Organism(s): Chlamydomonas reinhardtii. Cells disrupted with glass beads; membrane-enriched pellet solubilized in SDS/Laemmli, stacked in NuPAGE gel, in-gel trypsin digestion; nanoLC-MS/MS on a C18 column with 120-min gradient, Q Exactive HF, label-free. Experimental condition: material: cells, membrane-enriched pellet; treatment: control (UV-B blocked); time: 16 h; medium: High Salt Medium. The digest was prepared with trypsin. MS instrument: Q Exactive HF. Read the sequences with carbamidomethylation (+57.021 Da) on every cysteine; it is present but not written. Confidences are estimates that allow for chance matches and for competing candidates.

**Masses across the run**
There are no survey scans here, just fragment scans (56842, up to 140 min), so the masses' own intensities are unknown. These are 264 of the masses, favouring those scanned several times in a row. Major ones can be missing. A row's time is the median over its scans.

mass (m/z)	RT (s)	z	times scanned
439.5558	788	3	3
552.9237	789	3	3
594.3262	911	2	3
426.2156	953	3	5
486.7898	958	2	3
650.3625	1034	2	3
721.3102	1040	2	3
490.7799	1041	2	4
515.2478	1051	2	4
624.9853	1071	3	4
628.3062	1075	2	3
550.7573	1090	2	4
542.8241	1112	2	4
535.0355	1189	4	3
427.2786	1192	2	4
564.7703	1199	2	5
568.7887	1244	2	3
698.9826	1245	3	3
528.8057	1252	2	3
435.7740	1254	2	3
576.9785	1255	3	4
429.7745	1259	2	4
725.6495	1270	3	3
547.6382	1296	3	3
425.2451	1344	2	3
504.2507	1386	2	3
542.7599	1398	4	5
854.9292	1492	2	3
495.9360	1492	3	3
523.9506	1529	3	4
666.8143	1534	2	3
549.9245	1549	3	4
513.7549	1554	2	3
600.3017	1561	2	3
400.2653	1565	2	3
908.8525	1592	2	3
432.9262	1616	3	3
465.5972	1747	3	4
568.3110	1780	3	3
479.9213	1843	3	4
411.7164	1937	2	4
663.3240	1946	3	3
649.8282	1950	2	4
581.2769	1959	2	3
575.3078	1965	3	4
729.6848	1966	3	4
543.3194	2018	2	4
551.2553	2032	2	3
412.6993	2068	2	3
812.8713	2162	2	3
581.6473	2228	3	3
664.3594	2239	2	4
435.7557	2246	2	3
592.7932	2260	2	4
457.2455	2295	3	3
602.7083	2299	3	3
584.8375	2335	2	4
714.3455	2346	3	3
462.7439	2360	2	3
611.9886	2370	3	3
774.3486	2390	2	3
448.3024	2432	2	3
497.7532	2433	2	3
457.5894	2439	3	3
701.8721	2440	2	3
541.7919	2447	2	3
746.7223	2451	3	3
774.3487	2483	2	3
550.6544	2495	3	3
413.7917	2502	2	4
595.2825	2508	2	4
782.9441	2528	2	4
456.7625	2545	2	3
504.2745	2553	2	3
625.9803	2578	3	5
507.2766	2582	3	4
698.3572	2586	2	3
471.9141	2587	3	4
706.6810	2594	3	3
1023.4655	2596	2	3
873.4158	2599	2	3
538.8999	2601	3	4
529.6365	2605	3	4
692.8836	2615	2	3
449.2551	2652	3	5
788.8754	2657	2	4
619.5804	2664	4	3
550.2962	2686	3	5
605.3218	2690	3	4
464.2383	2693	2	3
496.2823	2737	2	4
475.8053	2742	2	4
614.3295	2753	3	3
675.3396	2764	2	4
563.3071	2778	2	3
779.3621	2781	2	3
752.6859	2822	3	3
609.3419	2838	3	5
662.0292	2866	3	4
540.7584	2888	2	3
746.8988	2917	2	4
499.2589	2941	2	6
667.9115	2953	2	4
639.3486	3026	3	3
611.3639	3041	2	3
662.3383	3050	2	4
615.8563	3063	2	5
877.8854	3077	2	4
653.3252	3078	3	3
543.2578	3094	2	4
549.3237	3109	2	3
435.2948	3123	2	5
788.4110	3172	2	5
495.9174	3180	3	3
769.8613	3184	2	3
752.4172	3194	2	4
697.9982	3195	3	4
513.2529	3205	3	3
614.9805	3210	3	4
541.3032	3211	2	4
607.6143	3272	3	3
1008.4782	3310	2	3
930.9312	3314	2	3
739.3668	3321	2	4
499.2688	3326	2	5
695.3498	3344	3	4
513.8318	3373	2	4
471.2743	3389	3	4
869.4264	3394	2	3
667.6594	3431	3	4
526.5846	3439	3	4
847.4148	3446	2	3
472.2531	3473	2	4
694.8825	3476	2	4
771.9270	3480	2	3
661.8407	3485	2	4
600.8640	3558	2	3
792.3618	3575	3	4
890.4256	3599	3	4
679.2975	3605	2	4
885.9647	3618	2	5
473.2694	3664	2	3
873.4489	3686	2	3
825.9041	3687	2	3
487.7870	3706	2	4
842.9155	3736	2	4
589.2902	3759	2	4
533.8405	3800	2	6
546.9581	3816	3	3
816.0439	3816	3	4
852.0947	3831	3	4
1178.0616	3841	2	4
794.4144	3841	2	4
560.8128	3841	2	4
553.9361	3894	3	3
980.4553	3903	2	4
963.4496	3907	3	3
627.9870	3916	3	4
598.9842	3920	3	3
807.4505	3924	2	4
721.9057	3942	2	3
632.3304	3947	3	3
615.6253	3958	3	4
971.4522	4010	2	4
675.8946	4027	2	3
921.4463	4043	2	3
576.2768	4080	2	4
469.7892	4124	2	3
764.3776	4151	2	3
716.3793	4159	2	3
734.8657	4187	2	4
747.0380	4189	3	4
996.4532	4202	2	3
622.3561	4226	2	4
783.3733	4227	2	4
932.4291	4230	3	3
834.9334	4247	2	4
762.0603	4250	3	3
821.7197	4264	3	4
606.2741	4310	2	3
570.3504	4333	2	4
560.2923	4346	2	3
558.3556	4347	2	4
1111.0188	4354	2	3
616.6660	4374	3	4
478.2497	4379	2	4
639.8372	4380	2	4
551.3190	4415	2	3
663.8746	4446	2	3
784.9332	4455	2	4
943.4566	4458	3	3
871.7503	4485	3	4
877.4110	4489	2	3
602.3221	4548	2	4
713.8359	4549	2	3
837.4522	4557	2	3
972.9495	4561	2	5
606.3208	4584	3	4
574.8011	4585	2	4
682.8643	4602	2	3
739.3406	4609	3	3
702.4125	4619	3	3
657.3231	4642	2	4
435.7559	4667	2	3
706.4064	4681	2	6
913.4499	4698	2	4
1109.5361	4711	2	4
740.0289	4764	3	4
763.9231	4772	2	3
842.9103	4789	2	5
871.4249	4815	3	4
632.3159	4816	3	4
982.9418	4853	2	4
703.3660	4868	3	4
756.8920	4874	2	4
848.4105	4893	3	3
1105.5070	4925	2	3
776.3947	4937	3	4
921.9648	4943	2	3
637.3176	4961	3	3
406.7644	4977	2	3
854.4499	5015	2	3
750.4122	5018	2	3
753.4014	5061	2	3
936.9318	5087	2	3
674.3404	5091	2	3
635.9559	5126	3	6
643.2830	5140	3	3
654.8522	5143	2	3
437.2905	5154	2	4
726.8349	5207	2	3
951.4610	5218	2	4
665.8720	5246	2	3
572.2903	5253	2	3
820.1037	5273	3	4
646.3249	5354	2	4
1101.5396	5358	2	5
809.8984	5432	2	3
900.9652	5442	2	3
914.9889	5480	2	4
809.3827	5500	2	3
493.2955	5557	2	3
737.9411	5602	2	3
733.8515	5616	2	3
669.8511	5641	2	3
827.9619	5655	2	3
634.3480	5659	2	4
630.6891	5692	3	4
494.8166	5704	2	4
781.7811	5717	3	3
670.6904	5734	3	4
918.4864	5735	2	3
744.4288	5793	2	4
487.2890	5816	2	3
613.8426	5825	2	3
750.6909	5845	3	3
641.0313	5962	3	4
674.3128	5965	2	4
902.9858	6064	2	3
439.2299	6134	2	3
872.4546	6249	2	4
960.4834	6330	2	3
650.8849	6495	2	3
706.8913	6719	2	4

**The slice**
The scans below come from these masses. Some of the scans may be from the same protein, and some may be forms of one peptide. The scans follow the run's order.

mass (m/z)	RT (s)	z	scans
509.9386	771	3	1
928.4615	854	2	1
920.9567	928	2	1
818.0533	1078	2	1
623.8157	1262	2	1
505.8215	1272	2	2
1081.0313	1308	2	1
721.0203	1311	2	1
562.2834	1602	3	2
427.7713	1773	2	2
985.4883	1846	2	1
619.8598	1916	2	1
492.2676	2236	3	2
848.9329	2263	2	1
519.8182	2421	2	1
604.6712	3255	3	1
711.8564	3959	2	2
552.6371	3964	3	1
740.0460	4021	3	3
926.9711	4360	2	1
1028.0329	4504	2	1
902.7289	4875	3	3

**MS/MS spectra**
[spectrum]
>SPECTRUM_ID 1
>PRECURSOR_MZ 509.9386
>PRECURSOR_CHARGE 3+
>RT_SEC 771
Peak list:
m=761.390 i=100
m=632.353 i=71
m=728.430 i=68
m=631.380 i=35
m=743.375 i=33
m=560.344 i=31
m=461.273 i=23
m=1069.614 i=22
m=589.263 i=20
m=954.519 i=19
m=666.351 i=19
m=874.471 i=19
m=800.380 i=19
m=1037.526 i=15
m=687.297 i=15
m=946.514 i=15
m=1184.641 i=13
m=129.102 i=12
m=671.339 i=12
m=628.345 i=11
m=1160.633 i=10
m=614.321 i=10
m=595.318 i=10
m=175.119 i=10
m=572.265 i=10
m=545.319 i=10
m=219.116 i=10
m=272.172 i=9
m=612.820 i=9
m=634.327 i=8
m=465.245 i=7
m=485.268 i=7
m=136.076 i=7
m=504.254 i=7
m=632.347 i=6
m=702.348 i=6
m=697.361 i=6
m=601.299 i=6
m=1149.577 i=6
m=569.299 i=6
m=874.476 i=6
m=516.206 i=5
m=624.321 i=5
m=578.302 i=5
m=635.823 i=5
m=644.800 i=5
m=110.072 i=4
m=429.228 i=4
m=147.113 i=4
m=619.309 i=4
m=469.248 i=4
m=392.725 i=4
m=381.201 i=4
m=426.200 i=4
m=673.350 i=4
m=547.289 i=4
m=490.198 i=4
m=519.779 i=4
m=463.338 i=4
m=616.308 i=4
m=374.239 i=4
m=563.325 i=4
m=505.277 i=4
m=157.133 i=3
Fragment assignments: 147.11 is y1; 374.24 is y4; 461.27 is y5; 560.34 is y6; 631.38 is y7; 728.43 is y8; 485.27 is b5; 614.32 is b6; 671.34 is b7; 800.38 is b8; 129.10 is y1-H2O; 504.25 is precursor-NH3+++
Potential peptides:
#1 LDKGAEGEPAVSGGLK	0.99
Source protein: Uncharacterized protein (CHLRE_09g396438v5, A0A2K3DEL6)

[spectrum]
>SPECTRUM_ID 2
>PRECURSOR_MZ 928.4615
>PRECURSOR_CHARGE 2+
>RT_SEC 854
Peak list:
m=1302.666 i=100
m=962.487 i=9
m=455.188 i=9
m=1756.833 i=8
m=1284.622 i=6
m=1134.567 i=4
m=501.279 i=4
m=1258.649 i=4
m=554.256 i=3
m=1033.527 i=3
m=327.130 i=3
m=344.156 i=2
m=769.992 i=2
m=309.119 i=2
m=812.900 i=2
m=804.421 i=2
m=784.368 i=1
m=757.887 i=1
Fragment assignments: 501.28 is y5; 804.42 is y8; 962.49 is y10; 1033.53 is y11; 1134.57 is y12; 1302.67 is y14; 327.13 is b3; 455.19 is b4; 554.26 is b5; 309.12 is b3-H2O; 344.16 is internal-SQQ
Potential peptides:
#1 [Gln->pyro-Glu]-QSQQVPATAGTTTTPATGR	0.90
Source protein: Uncharacterized protein (CHLRE_09g396438v5, A0A2K3DEL6)

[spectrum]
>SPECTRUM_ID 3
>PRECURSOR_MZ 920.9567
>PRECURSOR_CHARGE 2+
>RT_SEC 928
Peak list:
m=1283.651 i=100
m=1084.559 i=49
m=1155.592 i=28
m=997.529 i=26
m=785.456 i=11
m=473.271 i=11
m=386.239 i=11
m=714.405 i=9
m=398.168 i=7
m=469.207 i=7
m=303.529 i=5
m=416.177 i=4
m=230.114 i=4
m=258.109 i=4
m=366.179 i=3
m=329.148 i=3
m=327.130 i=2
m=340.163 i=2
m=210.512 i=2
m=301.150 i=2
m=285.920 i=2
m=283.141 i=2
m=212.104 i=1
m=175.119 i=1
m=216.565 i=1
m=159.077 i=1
Fragment assignments: 386.24 is y4; 473.27 is y5; 714.41 is y7; 785.46 is y8; 997.53 is y10; 1084.56 is y11; 1155.59 is y12; 1283.65 is y14; 159.08 is b2; 230.11 is b3; 301.15 is b4; 416.18 is b5; 212.10 is b3-H2O; 283.14 is b4-H2O; 398.17 is b5-H2O; 469.21 is b6-H2O; 258.11 is internal-AAD; 329.15 is internal-AAAD
Potential peptides:
#1 SAAADAAGAASPDALQSPAAK	0.99
Source protein: Uncharacterized protein (CHLRE_09g396438v5, A0A2K3DEL6)

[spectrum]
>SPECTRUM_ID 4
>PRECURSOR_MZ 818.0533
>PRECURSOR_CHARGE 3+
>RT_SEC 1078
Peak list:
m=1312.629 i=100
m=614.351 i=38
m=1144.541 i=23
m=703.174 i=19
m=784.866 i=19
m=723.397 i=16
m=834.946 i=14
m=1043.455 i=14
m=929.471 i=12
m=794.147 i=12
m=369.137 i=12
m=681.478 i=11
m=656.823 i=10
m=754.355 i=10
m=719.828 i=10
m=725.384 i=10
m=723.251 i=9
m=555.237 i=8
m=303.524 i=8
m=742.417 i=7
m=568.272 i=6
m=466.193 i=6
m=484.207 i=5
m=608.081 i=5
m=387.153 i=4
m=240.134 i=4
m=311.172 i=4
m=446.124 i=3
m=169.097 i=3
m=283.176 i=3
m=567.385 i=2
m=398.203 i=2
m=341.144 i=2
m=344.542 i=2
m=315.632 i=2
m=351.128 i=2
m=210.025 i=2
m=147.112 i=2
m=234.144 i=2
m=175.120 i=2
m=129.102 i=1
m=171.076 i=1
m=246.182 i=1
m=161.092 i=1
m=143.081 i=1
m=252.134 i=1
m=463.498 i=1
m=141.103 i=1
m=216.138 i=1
Fragment assignments: 147.11 is y1; 246.18 is y2; 614.35 is y6; 742.42 is y7; 1144.54 is y11; 1312.63 is y13; 656.82 is y13++; 387.15 is b4; 484.21 is b5; 555.24 is b6; 129.10 is y1-H2O; 725.38 is y7-NH3; 369.14 is b4-H2O; 466.19 is b5-H2O; 171.08 is a2; 141.10 is internal-PA-CO; 143.08 is internal-AA; 169.10 is internal-PA; 240.13 is internal-APA; 311.17 is internal-APAA; 398.20 is internal-PAAAS
Potential peptides:
#1 [Gln->pyro-Glu]-QSSTPAPAAASSTPATDGEQPAAEVK	0.90
Source protein: Uncharacterized protein (CHLRE_02g111800v5, A0A2K3E312)

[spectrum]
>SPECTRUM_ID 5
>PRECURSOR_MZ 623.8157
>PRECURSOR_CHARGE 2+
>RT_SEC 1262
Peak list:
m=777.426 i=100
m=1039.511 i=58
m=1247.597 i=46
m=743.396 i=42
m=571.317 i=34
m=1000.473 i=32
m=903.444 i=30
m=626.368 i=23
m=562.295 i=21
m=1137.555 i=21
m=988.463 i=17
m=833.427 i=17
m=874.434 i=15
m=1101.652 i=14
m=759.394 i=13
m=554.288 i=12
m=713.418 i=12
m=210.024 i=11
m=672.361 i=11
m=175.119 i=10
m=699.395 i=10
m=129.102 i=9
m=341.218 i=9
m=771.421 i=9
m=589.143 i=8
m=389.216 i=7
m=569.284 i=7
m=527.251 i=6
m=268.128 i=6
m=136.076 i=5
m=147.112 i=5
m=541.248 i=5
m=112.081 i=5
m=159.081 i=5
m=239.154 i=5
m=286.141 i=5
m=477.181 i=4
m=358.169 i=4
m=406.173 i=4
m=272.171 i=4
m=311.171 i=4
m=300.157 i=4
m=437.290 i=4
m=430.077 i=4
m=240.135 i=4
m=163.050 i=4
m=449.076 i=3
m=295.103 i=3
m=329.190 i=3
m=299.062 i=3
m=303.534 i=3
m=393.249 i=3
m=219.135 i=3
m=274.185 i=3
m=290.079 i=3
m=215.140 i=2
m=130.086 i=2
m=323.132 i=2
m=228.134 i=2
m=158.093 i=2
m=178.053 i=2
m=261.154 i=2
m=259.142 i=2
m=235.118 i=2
Fragment assignments: 175.12 is y1; 274.19 is y2; 571.32 is y5; 672.36 is y6; 743.40 is y7; 903.44 is y8; 1000.47 is y9; 158.09 is y1-NH3; 554.29 is y5-NH3
Potential peptides:
#1 VFPCATPAEVR	0.99
Source protein: sulfate adenylyltransferase (CHLRE_02g107450v5, A8I3V3)

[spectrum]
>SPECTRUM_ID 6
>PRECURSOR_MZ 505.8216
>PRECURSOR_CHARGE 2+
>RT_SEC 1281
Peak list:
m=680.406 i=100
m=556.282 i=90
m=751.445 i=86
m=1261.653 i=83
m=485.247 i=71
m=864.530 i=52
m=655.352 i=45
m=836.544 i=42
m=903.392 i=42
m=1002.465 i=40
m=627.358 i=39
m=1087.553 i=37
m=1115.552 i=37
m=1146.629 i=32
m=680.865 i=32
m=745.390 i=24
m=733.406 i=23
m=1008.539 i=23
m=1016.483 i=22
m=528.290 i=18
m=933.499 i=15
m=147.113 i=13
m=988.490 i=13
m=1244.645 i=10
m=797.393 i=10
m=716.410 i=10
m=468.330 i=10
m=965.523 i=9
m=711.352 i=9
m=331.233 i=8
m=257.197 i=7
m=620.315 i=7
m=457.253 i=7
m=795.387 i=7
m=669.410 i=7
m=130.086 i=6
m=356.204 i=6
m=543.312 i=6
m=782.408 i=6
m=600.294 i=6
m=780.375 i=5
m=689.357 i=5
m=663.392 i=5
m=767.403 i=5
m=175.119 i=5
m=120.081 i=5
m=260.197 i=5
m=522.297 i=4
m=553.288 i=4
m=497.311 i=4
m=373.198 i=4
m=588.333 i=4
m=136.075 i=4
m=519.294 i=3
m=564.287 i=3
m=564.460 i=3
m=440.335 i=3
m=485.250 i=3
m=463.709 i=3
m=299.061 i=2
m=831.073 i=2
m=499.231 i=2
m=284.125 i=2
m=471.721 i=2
Fragment assignments: 147.11 is y1; 260.20 is y2; 331.23 is y3; 543.31 is y5; 468.33 is b4; 680.41 is b6; 751.45 is b7; 864.53 is b8; 130.09 is y1-NH3; 440.34 is a4; 497.31 is precursor-NH3++; 284.13 is internal-PDA
Potential peptides:
#1 RLVVPDALK	0.95
Source protein: 60S ribosomal protein L13a (CHLRE_12g532550v5, A0A2K3D4X3)

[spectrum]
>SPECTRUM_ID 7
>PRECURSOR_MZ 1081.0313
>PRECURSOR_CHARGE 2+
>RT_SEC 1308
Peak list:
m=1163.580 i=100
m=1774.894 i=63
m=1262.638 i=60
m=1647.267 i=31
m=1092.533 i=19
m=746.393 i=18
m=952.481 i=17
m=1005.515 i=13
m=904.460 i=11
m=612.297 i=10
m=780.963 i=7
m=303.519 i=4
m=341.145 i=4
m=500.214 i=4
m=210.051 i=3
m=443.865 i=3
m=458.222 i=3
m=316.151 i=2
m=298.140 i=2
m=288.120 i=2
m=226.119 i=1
Fragment assignments: 746.39 is y7; 904.46 is y9; 1005.52 is y10; 1092.53 is y11; 1163.58 is y12; 1262.64 is y13; 1774.89 is y19; 316.15 is b3; 612.30 is b7; 298.14 is b3-H2O; 226.12 is internal-PAG; 288.12 is internal-SEA; 341.15 is internal-PAGD
Potential peptides:
#1 VSEAPAGDTAVASTSAPAGQAFR	0.90
Source protein: Uncharacterized protein (CHLRE_02g111800v5, A0A2K3E312)

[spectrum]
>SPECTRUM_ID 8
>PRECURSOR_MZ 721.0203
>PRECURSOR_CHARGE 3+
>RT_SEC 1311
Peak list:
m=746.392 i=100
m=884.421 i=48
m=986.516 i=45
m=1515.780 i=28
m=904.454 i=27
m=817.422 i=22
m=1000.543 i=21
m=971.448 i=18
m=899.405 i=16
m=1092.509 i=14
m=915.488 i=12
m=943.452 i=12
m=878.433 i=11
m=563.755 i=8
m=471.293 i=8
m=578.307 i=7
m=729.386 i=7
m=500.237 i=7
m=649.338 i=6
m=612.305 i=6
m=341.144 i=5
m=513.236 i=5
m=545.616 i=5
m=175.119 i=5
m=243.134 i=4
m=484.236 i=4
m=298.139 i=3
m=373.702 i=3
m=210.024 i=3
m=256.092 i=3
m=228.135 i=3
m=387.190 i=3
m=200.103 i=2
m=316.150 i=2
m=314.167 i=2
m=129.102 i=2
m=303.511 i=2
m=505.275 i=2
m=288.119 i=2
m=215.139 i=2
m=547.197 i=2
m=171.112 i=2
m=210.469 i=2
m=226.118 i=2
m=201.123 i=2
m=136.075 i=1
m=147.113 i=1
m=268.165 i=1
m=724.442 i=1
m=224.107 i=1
Same neutral mass as scan 7, in a different charge state and at about the same time. The peaks in common include scan 7's b3, b7, y7 and y9.
Fragment assignments: 175.12 is y1; 578.31 is y5; 649.34 is y6; 746.39 is y7; 373.70 is y7++; 817.42 is y8; 904.45 is y9; 316.15 is b3; 387.19 is b4; 484.24 is b5; 612.31 is b7; 899.41 is b10; 298.14 is b3-H2O; 171.11 is internal-AV; 200.10 is internal-QA; 226.12 is internal-PAG; 288.12 is internal-SEA; 341.14 is internal-PAGD
Potential peptides:
#1 VSEAPAGDTAVASTSAPAGQAFR	0.99
Source protein: Uncharacterized protein (CHLRE_02g111800v5, A0A2K3E312)

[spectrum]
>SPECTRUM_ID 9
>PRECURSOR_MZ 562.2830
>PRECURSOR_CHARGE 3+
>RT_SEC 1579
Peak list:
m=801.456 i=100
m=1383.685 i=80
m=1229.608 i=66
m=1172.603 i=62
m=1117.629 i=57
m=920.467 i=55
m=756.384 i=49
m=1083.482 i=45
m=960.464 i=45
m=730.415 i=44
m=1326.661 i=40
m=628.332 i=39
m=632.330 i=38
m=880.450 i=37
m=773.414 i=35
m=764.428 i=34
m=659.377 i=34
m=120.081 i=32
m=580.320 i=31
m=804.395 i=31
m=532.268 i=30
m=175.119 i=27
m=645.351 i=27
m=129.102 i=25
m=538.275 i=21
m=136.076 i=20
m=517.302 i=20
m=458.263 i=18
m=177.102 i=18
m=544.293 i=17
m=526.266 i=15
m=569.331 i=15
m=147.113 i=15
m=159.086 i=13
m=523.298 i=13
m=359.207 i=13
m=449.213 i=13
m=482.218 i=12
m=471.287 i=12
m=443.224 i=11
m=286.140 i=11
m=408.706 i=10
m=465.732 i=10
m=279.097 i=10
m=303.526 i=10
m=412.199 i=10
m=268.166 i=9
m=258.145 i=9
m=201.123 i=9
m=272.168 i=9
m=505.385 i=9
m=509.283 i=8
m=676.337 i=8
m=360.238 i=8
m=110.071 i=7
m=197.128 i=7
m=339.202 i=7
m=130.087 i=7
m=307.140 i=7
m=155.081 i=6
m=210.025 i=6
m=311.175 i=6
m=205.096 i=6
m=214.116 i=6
Fragment assignments: 175.12 is y1; 272.17 is y2; 523.30 is y5; 580.32 is y6; 538.28 is y11++; 1172.60 is y12; 1229.61 is y13; 1326.66 is y14; 1383.69 is y15; 205.10 is b2; 177.10 is a2; 110.07 is immonium H; 120.08 is immonium F
Potential peptides:
#1 FGPGPGPFGGPHGPPGPR	0.99
Source protein: K Homology domain-containing protein (CHLRE_02g144500v5, A0A2K3E3U2)

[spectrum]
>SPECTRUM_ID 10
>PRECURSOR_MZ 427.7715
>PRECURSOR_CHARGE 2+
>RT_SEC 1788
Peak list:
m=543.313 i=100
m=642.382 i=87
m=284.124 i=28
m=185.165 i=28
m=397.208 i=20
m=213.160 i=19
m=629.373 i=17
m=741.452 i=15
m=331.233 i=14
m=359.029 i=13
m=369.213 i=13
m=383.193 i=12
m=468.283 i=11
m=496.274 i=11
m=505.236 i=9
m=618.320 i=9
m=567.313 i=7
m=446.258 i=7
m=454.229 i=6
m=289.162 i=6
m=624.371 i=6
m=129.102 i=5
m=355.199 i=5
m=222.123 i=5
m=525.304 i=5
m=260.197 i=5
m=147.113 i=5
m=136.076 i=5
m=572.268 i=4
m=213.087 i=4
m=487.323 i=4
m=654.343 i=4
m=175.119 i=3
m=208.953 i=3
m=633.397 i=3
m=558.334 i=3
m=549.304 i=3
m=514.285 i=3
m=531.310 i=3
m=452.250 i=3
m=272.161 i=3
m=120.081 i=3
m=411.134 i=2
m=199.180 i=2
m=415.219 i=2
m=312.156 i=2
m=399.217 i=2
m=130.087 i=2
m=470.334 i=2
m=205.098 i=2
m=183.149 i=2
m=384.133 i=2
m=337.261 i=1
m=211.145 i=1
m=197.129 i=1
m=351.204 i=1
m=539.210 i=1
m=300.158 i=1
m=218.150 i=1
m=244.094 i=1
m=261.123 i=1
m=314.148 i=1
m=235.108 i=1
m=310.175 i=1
Against scan 6, this peptide measures about 156.10 Da lighter. Recurring here: scan 6's y1, y2, y3 and y5.
Fragment assignments: 147.11 is y1; 260.20 is y2; 331.23 is y3; 446.26 is y4; 543.31 is y5; 272.16 is y5++; 642.38 is y6; 741.45 is y7; 213.16 is b2; 129.10 is y1-H2O; 130.09 is y1-NH3; 525.30 is y5-H2O; 624.37 is y6-H2O; 185.17 is a2; 197.13 is internal-VP; 213.09 is internal-PD; 284.12 is internal-PDA; 300.16 is internal-DAL; 312.16 is internal-VPD; 383.19 is internal-VPDA; 397.21 is internal-PDAL
Potential peptides:
#1 LVVPDALK	0.99
Source protein: 60S ribosomal protein L13a (CHLRE_12g532550v5, A0A2K3D4X3)

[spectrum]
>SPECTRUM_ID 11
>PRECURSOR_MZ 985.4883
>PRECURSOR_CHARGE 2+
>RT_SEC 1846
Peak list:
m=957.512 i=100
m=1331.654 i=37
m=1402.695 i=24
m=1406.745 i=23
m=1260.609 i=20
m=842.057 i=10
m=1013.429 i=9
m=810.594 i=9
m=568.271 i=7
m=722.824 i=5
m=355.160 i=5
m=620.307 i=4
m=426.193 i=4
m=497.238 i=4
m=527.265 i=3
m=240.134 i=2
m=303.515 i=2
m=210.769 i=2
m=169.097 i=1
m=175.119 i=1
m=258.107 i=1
Fragment assignments: 175.12 is y1; 957.51 is y8; 1260.61 is y11; 1331.65 is y12; 1402.70 is y13; 169.10 is b2; 240.13 is b3; 426.19 is b5; 497.24 is b6; 568.27 is b7; 258.11 is internal-AAD; 355.16 is internal-PAAD
Potential peptides:
#1 APAADAAAATSDPQMVEVVR	0.90
Source protein: Uncharacterized protein (CHLRE_02g111800v5, A0A2K3E312)

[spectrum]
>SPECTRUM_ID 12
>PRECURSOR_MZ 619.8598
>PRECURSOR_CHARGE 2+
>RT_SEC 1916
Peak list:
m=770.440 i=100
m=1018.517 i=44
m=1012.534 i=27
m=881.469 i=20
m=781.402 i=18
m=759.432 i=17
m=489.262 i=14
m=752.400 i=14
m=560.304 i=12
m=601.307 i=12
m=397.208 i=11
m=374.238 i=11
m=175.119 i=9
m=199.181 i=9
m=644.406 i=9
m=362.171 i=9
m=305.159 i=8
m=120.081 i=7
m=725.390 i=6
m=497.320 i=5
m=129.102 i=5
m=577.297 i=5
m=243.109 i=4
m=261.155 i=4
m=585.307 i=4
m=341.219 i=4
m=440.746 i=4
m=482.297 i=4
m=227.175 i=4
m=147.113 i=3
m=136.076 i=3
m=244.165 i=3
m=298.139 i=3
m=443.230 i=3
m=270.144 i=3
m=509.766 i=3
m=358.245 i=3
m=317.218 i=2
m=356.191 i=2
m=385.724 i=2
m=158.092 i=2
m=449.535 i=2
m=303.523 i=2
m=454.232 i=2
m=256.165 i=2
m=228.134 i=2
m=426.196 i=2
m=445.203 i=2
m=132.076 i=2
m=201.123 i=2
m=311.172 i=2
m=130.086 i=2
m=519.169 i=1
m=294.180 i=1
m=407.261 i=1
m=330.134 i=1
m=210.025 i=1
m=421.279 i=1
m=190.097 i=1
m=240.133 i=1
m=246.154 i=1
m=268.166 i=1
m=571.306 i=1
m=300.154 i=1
Fragment assignments: 147.11 is y1; 261.16 is y3; 374.24 is y4; 489.26 is y5; 560.30 is y6; 770.44 is y8; 385.72 is y8++; 1012.53 is y10; 227.18 is b2; 341.22 is b3; 129.10 is y1-H2O; 130.09 is y1-NH3; 881.47 is y9-NH3; 440.75 is y9-H2O++; 199.18 is a2; 228.13 is internal-LN; 243.11 is internal-NQ; 300.15 is internal-LAD; 356.19 is internal-LNQ; 397.21 is internal-PLAD
Potential peptides:
#1 ILNQPLADIGGK	0.99
Source protein: Porphobilinogen deaminase, chloroplastic (CHLRE_16g663900v5, A8JFB1)

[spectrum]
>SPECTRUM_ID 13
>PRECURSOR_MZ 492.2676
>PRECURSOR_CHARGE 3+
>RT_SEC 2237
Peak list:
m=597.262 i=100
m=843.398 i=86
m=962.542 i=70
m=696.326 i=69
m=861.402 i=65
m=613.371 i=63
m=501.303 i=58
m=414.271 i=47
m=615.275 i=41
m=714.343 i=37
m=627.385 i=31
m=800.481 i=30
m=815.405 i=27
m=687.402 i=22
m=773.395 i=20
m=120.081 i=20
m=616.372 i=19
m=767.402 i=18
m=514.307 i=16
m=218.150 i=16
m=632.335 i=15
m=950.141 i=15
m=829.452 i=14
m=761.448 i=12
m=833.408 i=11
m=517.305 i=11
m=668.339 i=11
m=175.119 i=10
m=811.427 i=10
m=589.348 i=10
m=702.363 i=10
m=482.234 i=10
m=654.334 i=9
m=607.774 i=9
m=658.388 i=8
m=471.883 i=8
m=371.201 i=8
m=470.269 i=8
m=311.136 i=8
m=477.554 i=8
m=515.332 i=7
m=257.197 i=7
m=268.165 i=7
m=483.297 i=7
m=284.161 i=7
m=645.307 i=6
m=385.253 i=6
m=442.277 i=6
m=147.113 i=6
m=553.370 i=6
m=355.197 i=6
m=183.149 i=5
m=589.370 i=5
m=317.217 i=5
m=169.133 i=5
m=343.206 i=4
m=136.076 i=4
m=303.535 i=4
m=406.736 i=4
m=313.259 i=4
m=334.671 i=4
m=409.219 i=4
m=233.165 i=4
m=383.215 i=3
Fragment assignments: 147.11 is y1; 218.15 is y2; 317.22 is y3; 414.27 is y4; 501.30 is y5; 761.45 is y7; 615.28 is b5; 714.34 is b6; 861.40 is b7; 483.30 is y5-H2O; 482.23 is b4-H2O; 597.26 is b5-H2O; 696.33 is b6-H2O; 843.40 is b7-H2O; 268.17 is internal-PVA; 284.16 is internal-SPV; 355.20 is internal-SPVA; 371.20 is internal-DVR; 470.27 is internal-VRDV; 120.08 is immonium F
Potential peptides:
#1 EDVRDVFISPVAK	0.99
Source protein: Porphobilinogen deaminase, chloroplastic (CHLRE_16g663900v5, A8JFB1)

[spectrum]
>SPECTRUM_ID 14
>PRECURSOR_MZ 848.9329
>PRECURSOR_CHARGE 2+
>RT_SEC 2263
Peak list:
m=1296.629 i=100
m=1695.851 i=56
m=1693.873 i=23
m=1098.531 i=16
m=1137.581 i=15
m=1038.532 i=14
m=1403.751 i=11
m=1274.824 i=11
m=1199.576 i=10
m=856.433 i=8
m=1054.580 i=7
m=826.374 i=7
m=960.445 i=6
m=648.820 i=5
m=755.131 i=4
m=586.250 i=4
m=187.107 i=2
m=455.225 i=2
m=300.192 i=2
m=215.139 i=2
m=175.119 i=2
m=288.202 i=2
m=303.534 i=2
Fragment assignments: 175.12 is y1; 856.43 is y8; 1098.53 is y11; 1199.58 is y12; 1296.63 is y13; 648.82 is y13++; 187.11 is b2; 300.19 is b3; 455.23 is y9-H2O++; 215.14 is internal-IT
Potential peptides:
#1 SVITPTGNAYSGVGFAR	0.90
Source protein: Uridine kinase (CHLRE_13g573800v5, A0A2K3CZU9)

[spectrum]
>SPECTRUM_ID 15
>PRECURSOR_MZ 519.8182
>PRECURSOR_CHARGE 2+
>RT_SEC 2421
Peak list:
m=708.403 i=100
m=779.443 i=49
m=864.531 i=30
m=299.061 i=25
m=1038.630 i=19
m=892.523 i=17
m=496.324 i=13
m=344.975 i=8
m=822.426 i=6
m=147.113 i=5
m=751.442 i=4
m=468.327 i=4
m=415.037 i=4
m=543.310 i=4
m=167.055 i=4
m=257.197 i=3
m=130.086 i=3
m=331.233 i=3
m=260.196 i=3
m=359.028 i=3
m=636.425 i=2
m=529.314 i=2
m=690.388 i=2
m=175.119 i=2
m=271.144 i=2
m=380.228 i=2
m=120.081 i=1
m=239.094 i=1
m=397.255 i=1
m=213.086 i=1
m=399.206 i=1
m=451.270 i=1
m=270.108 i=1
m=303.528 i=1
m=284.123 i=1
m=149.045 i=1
Compared with scan 6, the neutral mass is about 27.99 Da heavier. The peaks in common include scan 6's y1, y2, y3 and y5. Moved by the same mass: scan 6's b4 to 496.32, b6 to 708.40, b7 to 779.44, b8 to 892.52.
Fragment assignments: 147.11 is y1; 260.20 is y2; 331.23 is y3; 543.31 is y5; 397.26 is b3; 496.32 is b4; 708.40 is b6; 779.44 is b7; 892.52 is b8; 130.09 is y1-NH3; 380.23 is b3-NH3; 690.39 is b6-H2O; 468.33 is a4; 751.44 is a7; 864.53 is a8; 1038.63 is precursor; 213.09 is internal-PD; 284.12 is internal-PDA
Potential peptides:
#1 [Formyl]-RLVVPDALK	0.80
Source protein: 60S ribosomal protein L13a (CHLRE_12g532550v5, A0A2K3D4X3), if the peptide is right

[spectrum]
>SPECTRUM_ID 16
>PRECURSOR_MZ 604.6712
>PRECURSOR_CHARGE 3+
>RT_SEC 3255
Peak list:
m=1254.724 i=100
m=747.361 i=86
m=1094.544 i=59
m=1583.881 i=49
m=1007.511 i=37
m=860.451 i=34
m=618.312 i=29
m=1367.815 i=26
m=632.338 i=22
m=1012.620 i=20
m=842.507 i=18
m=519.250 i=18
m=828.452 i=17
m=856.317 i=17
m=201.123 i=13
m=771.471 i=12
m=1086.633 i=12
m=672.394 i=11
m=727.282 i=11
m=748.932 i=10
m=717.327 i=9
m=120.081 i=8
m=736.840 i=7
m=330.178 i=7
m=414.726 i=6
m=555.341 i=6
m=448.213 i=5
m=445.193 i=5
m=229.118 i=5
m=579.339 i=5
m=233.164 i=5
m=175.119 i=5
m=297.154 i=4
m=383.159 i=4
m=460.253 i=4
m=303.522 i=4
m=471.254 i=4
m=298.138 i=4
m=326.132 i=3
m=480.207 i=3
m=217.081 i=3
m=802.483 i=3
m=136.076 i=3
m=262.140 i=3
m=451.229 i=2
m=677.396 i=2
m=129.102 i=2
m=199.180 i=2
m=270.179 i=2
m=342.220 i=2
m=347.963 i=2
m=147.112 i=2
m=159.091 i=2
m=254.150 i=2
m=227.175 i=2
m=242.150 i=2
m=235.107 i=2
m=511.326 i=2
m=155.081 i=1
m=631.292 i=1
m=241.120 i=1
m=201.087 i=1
Fragment assignments: 175.12 is y1; 1086.63 is y11; 579.34 is y12++; 1254.72 is y13; 1367.82 is y14; 748.93 is y15++; 1583.88 is y16; 229.12 is b2; 445.19 is b4; 298.14 is b3-H2O; 201.12 is a2; 242.15 is internal-GAI; 270.18 is internal-IVG; 297.15 is internal-PAGA
Potential peptides:
#1 DLSELPAGAIVGSASLRR	0.90
Source protein: Porphobilinogen deaminase, chloroplastic (CHLRE_16g663900v5, A8JFB1)
Probably mixed in: ISFIDLAGSER/2 at m/z 604.32, with 448.21 is y4; 519.25 is y5; 632.34 is y6; 747.36 is y7; 860.45 is y8; 1007.51 is y9; 1094.54 is y10

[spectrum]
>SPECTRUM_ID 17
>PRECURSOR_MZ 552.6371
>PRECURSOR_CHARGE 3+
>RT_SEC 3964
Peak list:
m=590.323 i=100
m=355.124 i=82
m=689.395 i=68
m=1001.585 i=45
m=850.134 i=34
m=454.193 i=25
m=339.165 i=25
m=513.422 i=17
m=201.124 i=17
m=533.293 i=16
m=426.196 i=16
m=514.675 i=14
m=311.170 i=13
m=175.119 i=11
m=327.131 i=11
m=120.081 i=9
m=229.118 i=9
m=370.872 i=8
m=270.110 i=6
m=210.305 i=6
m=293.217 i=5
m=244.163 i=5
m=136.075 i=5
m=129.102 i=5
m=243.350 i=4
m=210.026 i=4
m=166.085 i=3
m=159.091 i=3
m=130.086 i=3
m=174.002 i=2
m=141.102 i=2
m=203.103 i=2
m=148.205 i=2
Fragment assignments: 175.12 is y1; 590.32 is y6; 689.40 is y7; 229.12 is b2; 201.12 is a2
Potential peptides:
#1 DLSELPAGAIVGSASLR	0.90
Source protein: Porphobilinogen deaminase, chloroplastic (CHLRE_16g663900v5, A8JFB1)

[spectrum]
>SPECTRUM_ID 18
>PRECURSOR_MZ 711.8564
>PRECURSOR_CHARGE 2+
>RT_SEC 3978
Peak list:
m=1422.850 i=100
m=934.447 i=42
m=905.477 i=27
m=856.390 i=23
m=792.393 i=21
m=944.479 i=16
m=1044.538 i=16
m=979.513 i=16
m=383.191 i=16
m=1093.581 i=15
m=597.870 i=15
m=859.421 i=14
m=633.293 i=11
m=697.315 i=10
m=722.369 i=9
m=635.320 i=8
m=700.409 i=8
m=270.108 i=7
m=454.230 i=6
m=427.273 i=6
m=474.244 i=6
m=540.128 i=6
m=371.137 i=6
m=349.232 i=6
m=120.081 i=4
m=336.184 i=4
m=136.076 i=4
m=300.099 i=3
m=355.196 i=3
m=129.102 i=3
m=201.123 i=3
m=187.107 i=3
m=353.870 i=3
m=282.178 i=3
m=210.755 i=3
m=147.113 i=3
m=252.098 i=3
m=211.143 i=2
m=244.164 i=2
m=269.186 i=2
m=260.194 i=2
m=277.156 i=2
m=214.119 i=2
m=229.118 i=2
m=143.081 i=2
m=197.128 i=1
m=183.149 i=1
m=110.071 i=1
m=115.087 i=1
Fragment assignments: 856.39 is y7; 270.11 is b3; 383.19 is b4; 454.23 is b5; 252.10 is b3-H2O; 355.20 is a4; 136.08 is immonium Y
Potential peptides:
#1 [Formyl]-GSPLALAQAYM[Oxidation]TR	0.35
Source protein: Porphobilinogen deaminase, chloroplastic (CHLRE_16g663900v5, A8JFB1), if the peptide is right

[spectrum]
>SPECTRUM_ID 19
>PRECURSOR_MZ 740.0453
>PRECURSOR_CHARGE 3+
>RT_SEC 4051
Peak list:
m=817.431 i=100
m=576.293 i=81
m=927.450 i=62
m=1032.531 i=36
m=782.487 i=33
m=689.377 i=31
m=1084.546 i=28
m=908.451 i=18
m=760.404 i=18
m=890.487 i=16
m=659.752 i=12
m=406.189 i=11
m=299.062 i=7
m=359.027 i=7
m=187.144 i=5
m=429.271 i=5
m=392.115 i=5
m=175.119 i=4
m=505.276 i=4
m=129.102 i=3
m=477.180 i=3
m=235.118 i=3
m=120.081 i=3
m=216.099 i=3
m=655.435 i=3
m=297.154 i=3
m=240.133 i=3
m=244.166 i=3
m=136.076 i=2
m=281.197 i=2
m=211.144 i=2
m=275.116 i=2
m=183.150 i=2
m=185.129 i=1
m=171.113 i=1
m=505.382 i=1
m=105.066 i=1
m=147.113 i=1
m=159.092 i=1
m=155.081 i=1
Fragment assignments: 175.12 is y1; 406.19 is y3; 576.29 is y5; 689.38 is y6; 760.40 is y7; 817.43 is y8; 1032.53 is y10; 187.14 is a2; 171.11 is internal-AV; 183.15 is internal-LP-CO; 185.13 is internal-AI; 211.14 is internal-LP; 216.10 is internal-SQ; 392.12 is internal-DEM[Oxidation]
Potential peptides:
#1 TLSIDEM[Oxidation]LPAVSQGAIGIACR	0.90
Source protein: Porphobilinogen deaminase, chloroplastic (CHLRE_16g663900v5, A8JFB1)

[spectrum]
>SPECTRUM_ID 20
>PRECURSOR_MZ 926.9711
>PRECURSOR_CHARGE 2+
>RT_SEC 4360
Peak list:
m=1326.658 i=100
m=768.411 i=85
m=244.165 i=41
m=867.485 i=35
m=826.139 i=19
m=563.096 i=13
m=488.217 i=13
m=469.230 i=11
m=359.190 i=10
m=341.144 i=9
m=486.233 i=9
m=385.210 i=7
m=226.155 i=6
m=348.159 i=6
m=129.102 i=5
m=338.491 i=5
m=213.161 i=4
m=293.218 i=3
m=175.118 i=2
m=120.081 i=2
Fragment assignments: 175.12 is y1; 768.41 is y7; 867.49 is y8; 341.14 is b4; 488.22 is b5; 120.08 is immonium F
Potential peptides:
#1 [Gln->pyro-Glu]-QTGAFAEQAVVPAPAAWR	0.90
Source protein: Enoyl reductase (ER) domain-containing protein (CHLRE_16g674050v5, A0A2K3CVJ6)

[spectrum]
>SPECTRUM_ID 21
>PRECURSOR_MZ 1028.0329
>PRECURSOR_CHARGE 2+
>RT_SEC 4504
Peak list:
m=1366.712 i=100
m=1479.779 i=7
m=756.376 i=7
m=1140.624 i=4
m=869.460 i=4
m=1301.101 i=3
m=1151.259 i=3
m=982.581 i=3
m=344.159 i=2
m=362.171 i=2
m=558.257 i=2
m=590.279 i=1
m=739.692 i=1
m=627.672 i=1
Fragment assignments: 756.38 is y6; 869.46 is y7; 1140.62 is y10; 1366.71 is y12; 1479.78 is y13; 558.26 is b5-H2O; 344.16 is internal-PTY-H2O; 362.17 is internal-PTY
Potential peptides:
#1 DVPTYLPEGTILPCNLPR	0.90
Source protein: Porphobilinogen deaminase, chloroplastic (CHLRE_16g663900v5, A8JFB1)

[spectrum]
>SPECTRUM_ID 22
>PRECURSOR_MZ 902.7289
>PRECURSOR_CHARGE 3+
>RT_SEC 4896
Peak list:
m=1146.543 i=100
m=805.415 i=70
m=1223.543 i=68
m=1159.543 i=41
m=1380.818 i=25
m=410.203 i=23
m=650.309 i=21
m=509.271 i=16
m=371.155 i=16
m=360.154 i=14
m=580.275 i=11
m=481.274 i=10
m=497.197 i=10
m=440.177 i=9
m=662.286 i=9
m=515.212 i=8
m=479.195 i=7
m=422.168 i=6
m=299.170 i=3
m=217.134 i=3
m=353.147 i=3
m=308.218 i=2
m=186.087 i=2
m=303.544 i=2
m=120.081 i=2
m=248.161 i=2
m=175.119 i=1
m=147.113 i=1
Fragment assignments: nothing assigned
Potential peptides: unknown

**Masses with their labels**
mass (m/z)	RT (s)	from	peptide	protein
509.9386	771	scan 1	LDKGAEGEPAVSGGLK	Uncharacterized protein (A0A2K3DEL6)
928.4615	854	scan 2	[Gln->pyro-Glu]-QSQQVPATAGTTTTPATGR	Uncharacterized protein (A0A2K3DEL6)
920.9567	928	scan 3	SAAADAAGAASPDALQSPAAK	Uncharacterized protein (A0A2K3DEL6)
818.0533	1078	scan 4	[Gln->pyro-Glu]-QSSTPAPAAASSTPATDGEQPAAEVK	Uncharacterized protein (A0A2K3E312)
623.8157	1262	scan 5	VFPCATPAEVR	sulfate adenylyltransferase (A8I3V3)
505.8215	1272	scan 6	RLVVPDALK	60S ribosomal protein L13a (A0A2K3D4X3)
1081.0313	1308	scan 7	VSEAPAGDTAVASTSAPAGQAFR	Uncharacterized protein (A0A2K3E312)
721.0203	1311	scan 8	VSEAPAGDTAVASTSAPAGQAFR	Uncharacterized protein (A0A2K3E312)
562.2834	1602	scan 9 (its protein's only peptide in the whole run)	FGPGPGPFGGPHGPPGPR	K Homology domain-containing protein (A0A2K3E3U2) (rests on one peptide)
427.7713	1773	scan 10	LVVPDALK	60S ribosomal protein L13a (A0A2K3D4X3)
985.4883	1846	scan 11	APAADAAAATSDPQMVEVVR	Uncharacterized protein (A0A2K3E312)
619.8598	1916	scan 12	ILNQPLADIGGK	Porphobilinogen deaminase, chloroplastic (A8JFB1)
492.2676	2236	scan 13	EDVRDVFISPVAK	Porphobilinogen deaminase, chloroplastic (A8JFB1)
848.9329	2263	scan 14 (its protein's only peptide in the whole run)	SVITPTGNAYSGVGFAR	Uridine kinase (A0A2K3CZU9) (rests on one peptide)
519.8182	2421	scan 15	[Formyl]-RLVVPDALK (uncertain)	60S ribosomal protein L13a (A0A2K3D4X3), if the peptide is right
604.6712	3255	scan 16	DLSELPAGAIVGSASLRR	Porphobilinogen deaminase, chloroplastic (A8JFB1)
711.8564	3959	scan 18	[Formyl]-GSPLALAQAYM[Oxidation]TR (only a guess)	Porphobilinogen deaminase, chloroplastic (A8JFB1), if the peptide is right
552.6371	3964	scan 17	DLSELPAGAIVGSASLR	Porphobilinogen deaminase, chloroplastic (A8JFB1)
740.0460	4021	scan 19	TLSIDEM[Oxidation]LPAVSQGAIGIACR	Porphobilinogen deaminase, chloroplastic (A8JFB1)
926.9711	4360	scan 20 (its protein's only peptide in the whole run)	[Gln->pyro-Glu]-QTGAFAEQAVVPAPAAWR	Enoyl reductase (ER) domain-containing protein (A0A2K3CVJ6) (rests on one peptide)
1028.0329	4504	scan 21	DVPTYLPEGTILPCNLPR	Porphobilinogen deaminase, chloroplastic (A8JFB1)
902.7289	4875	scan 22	unknown	-

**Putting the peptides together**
- Scans 1, 2 and 3: 3 peptides of Uncharacterized protein (CHLRE_09g396438v5, A0A2K3DEL6). These scans cover residues 107-122, 1512-1530 and 1540-1560 of its 1939 residues.
- Scans 4, 7, 8 and 11: 3 peptides of Uncharacterized protein (CHLRE_02g111800v5, A0A2K3E312). These scans cover residues 28-50 and 297-342 of its 438 residues.
- Scans 6 and 10: 2 peptides of 60S ribosomal protein L13a (CHLRE_12g532550v5, A0A2K3D4X3). These scans cover residues 103-111 of its 173 residues. Scan 15 may belong here too.
- Scans 12, 13, 16, 17, 19 and 21: 6 peptides of Porphobilinogen deaminase, chloroplastic (CHLRE_16g663900v5, A8JFB1). These scans cover residues 89-100, 125-173 and 227-247 of its 349 residues. Scan 18 may belong here too.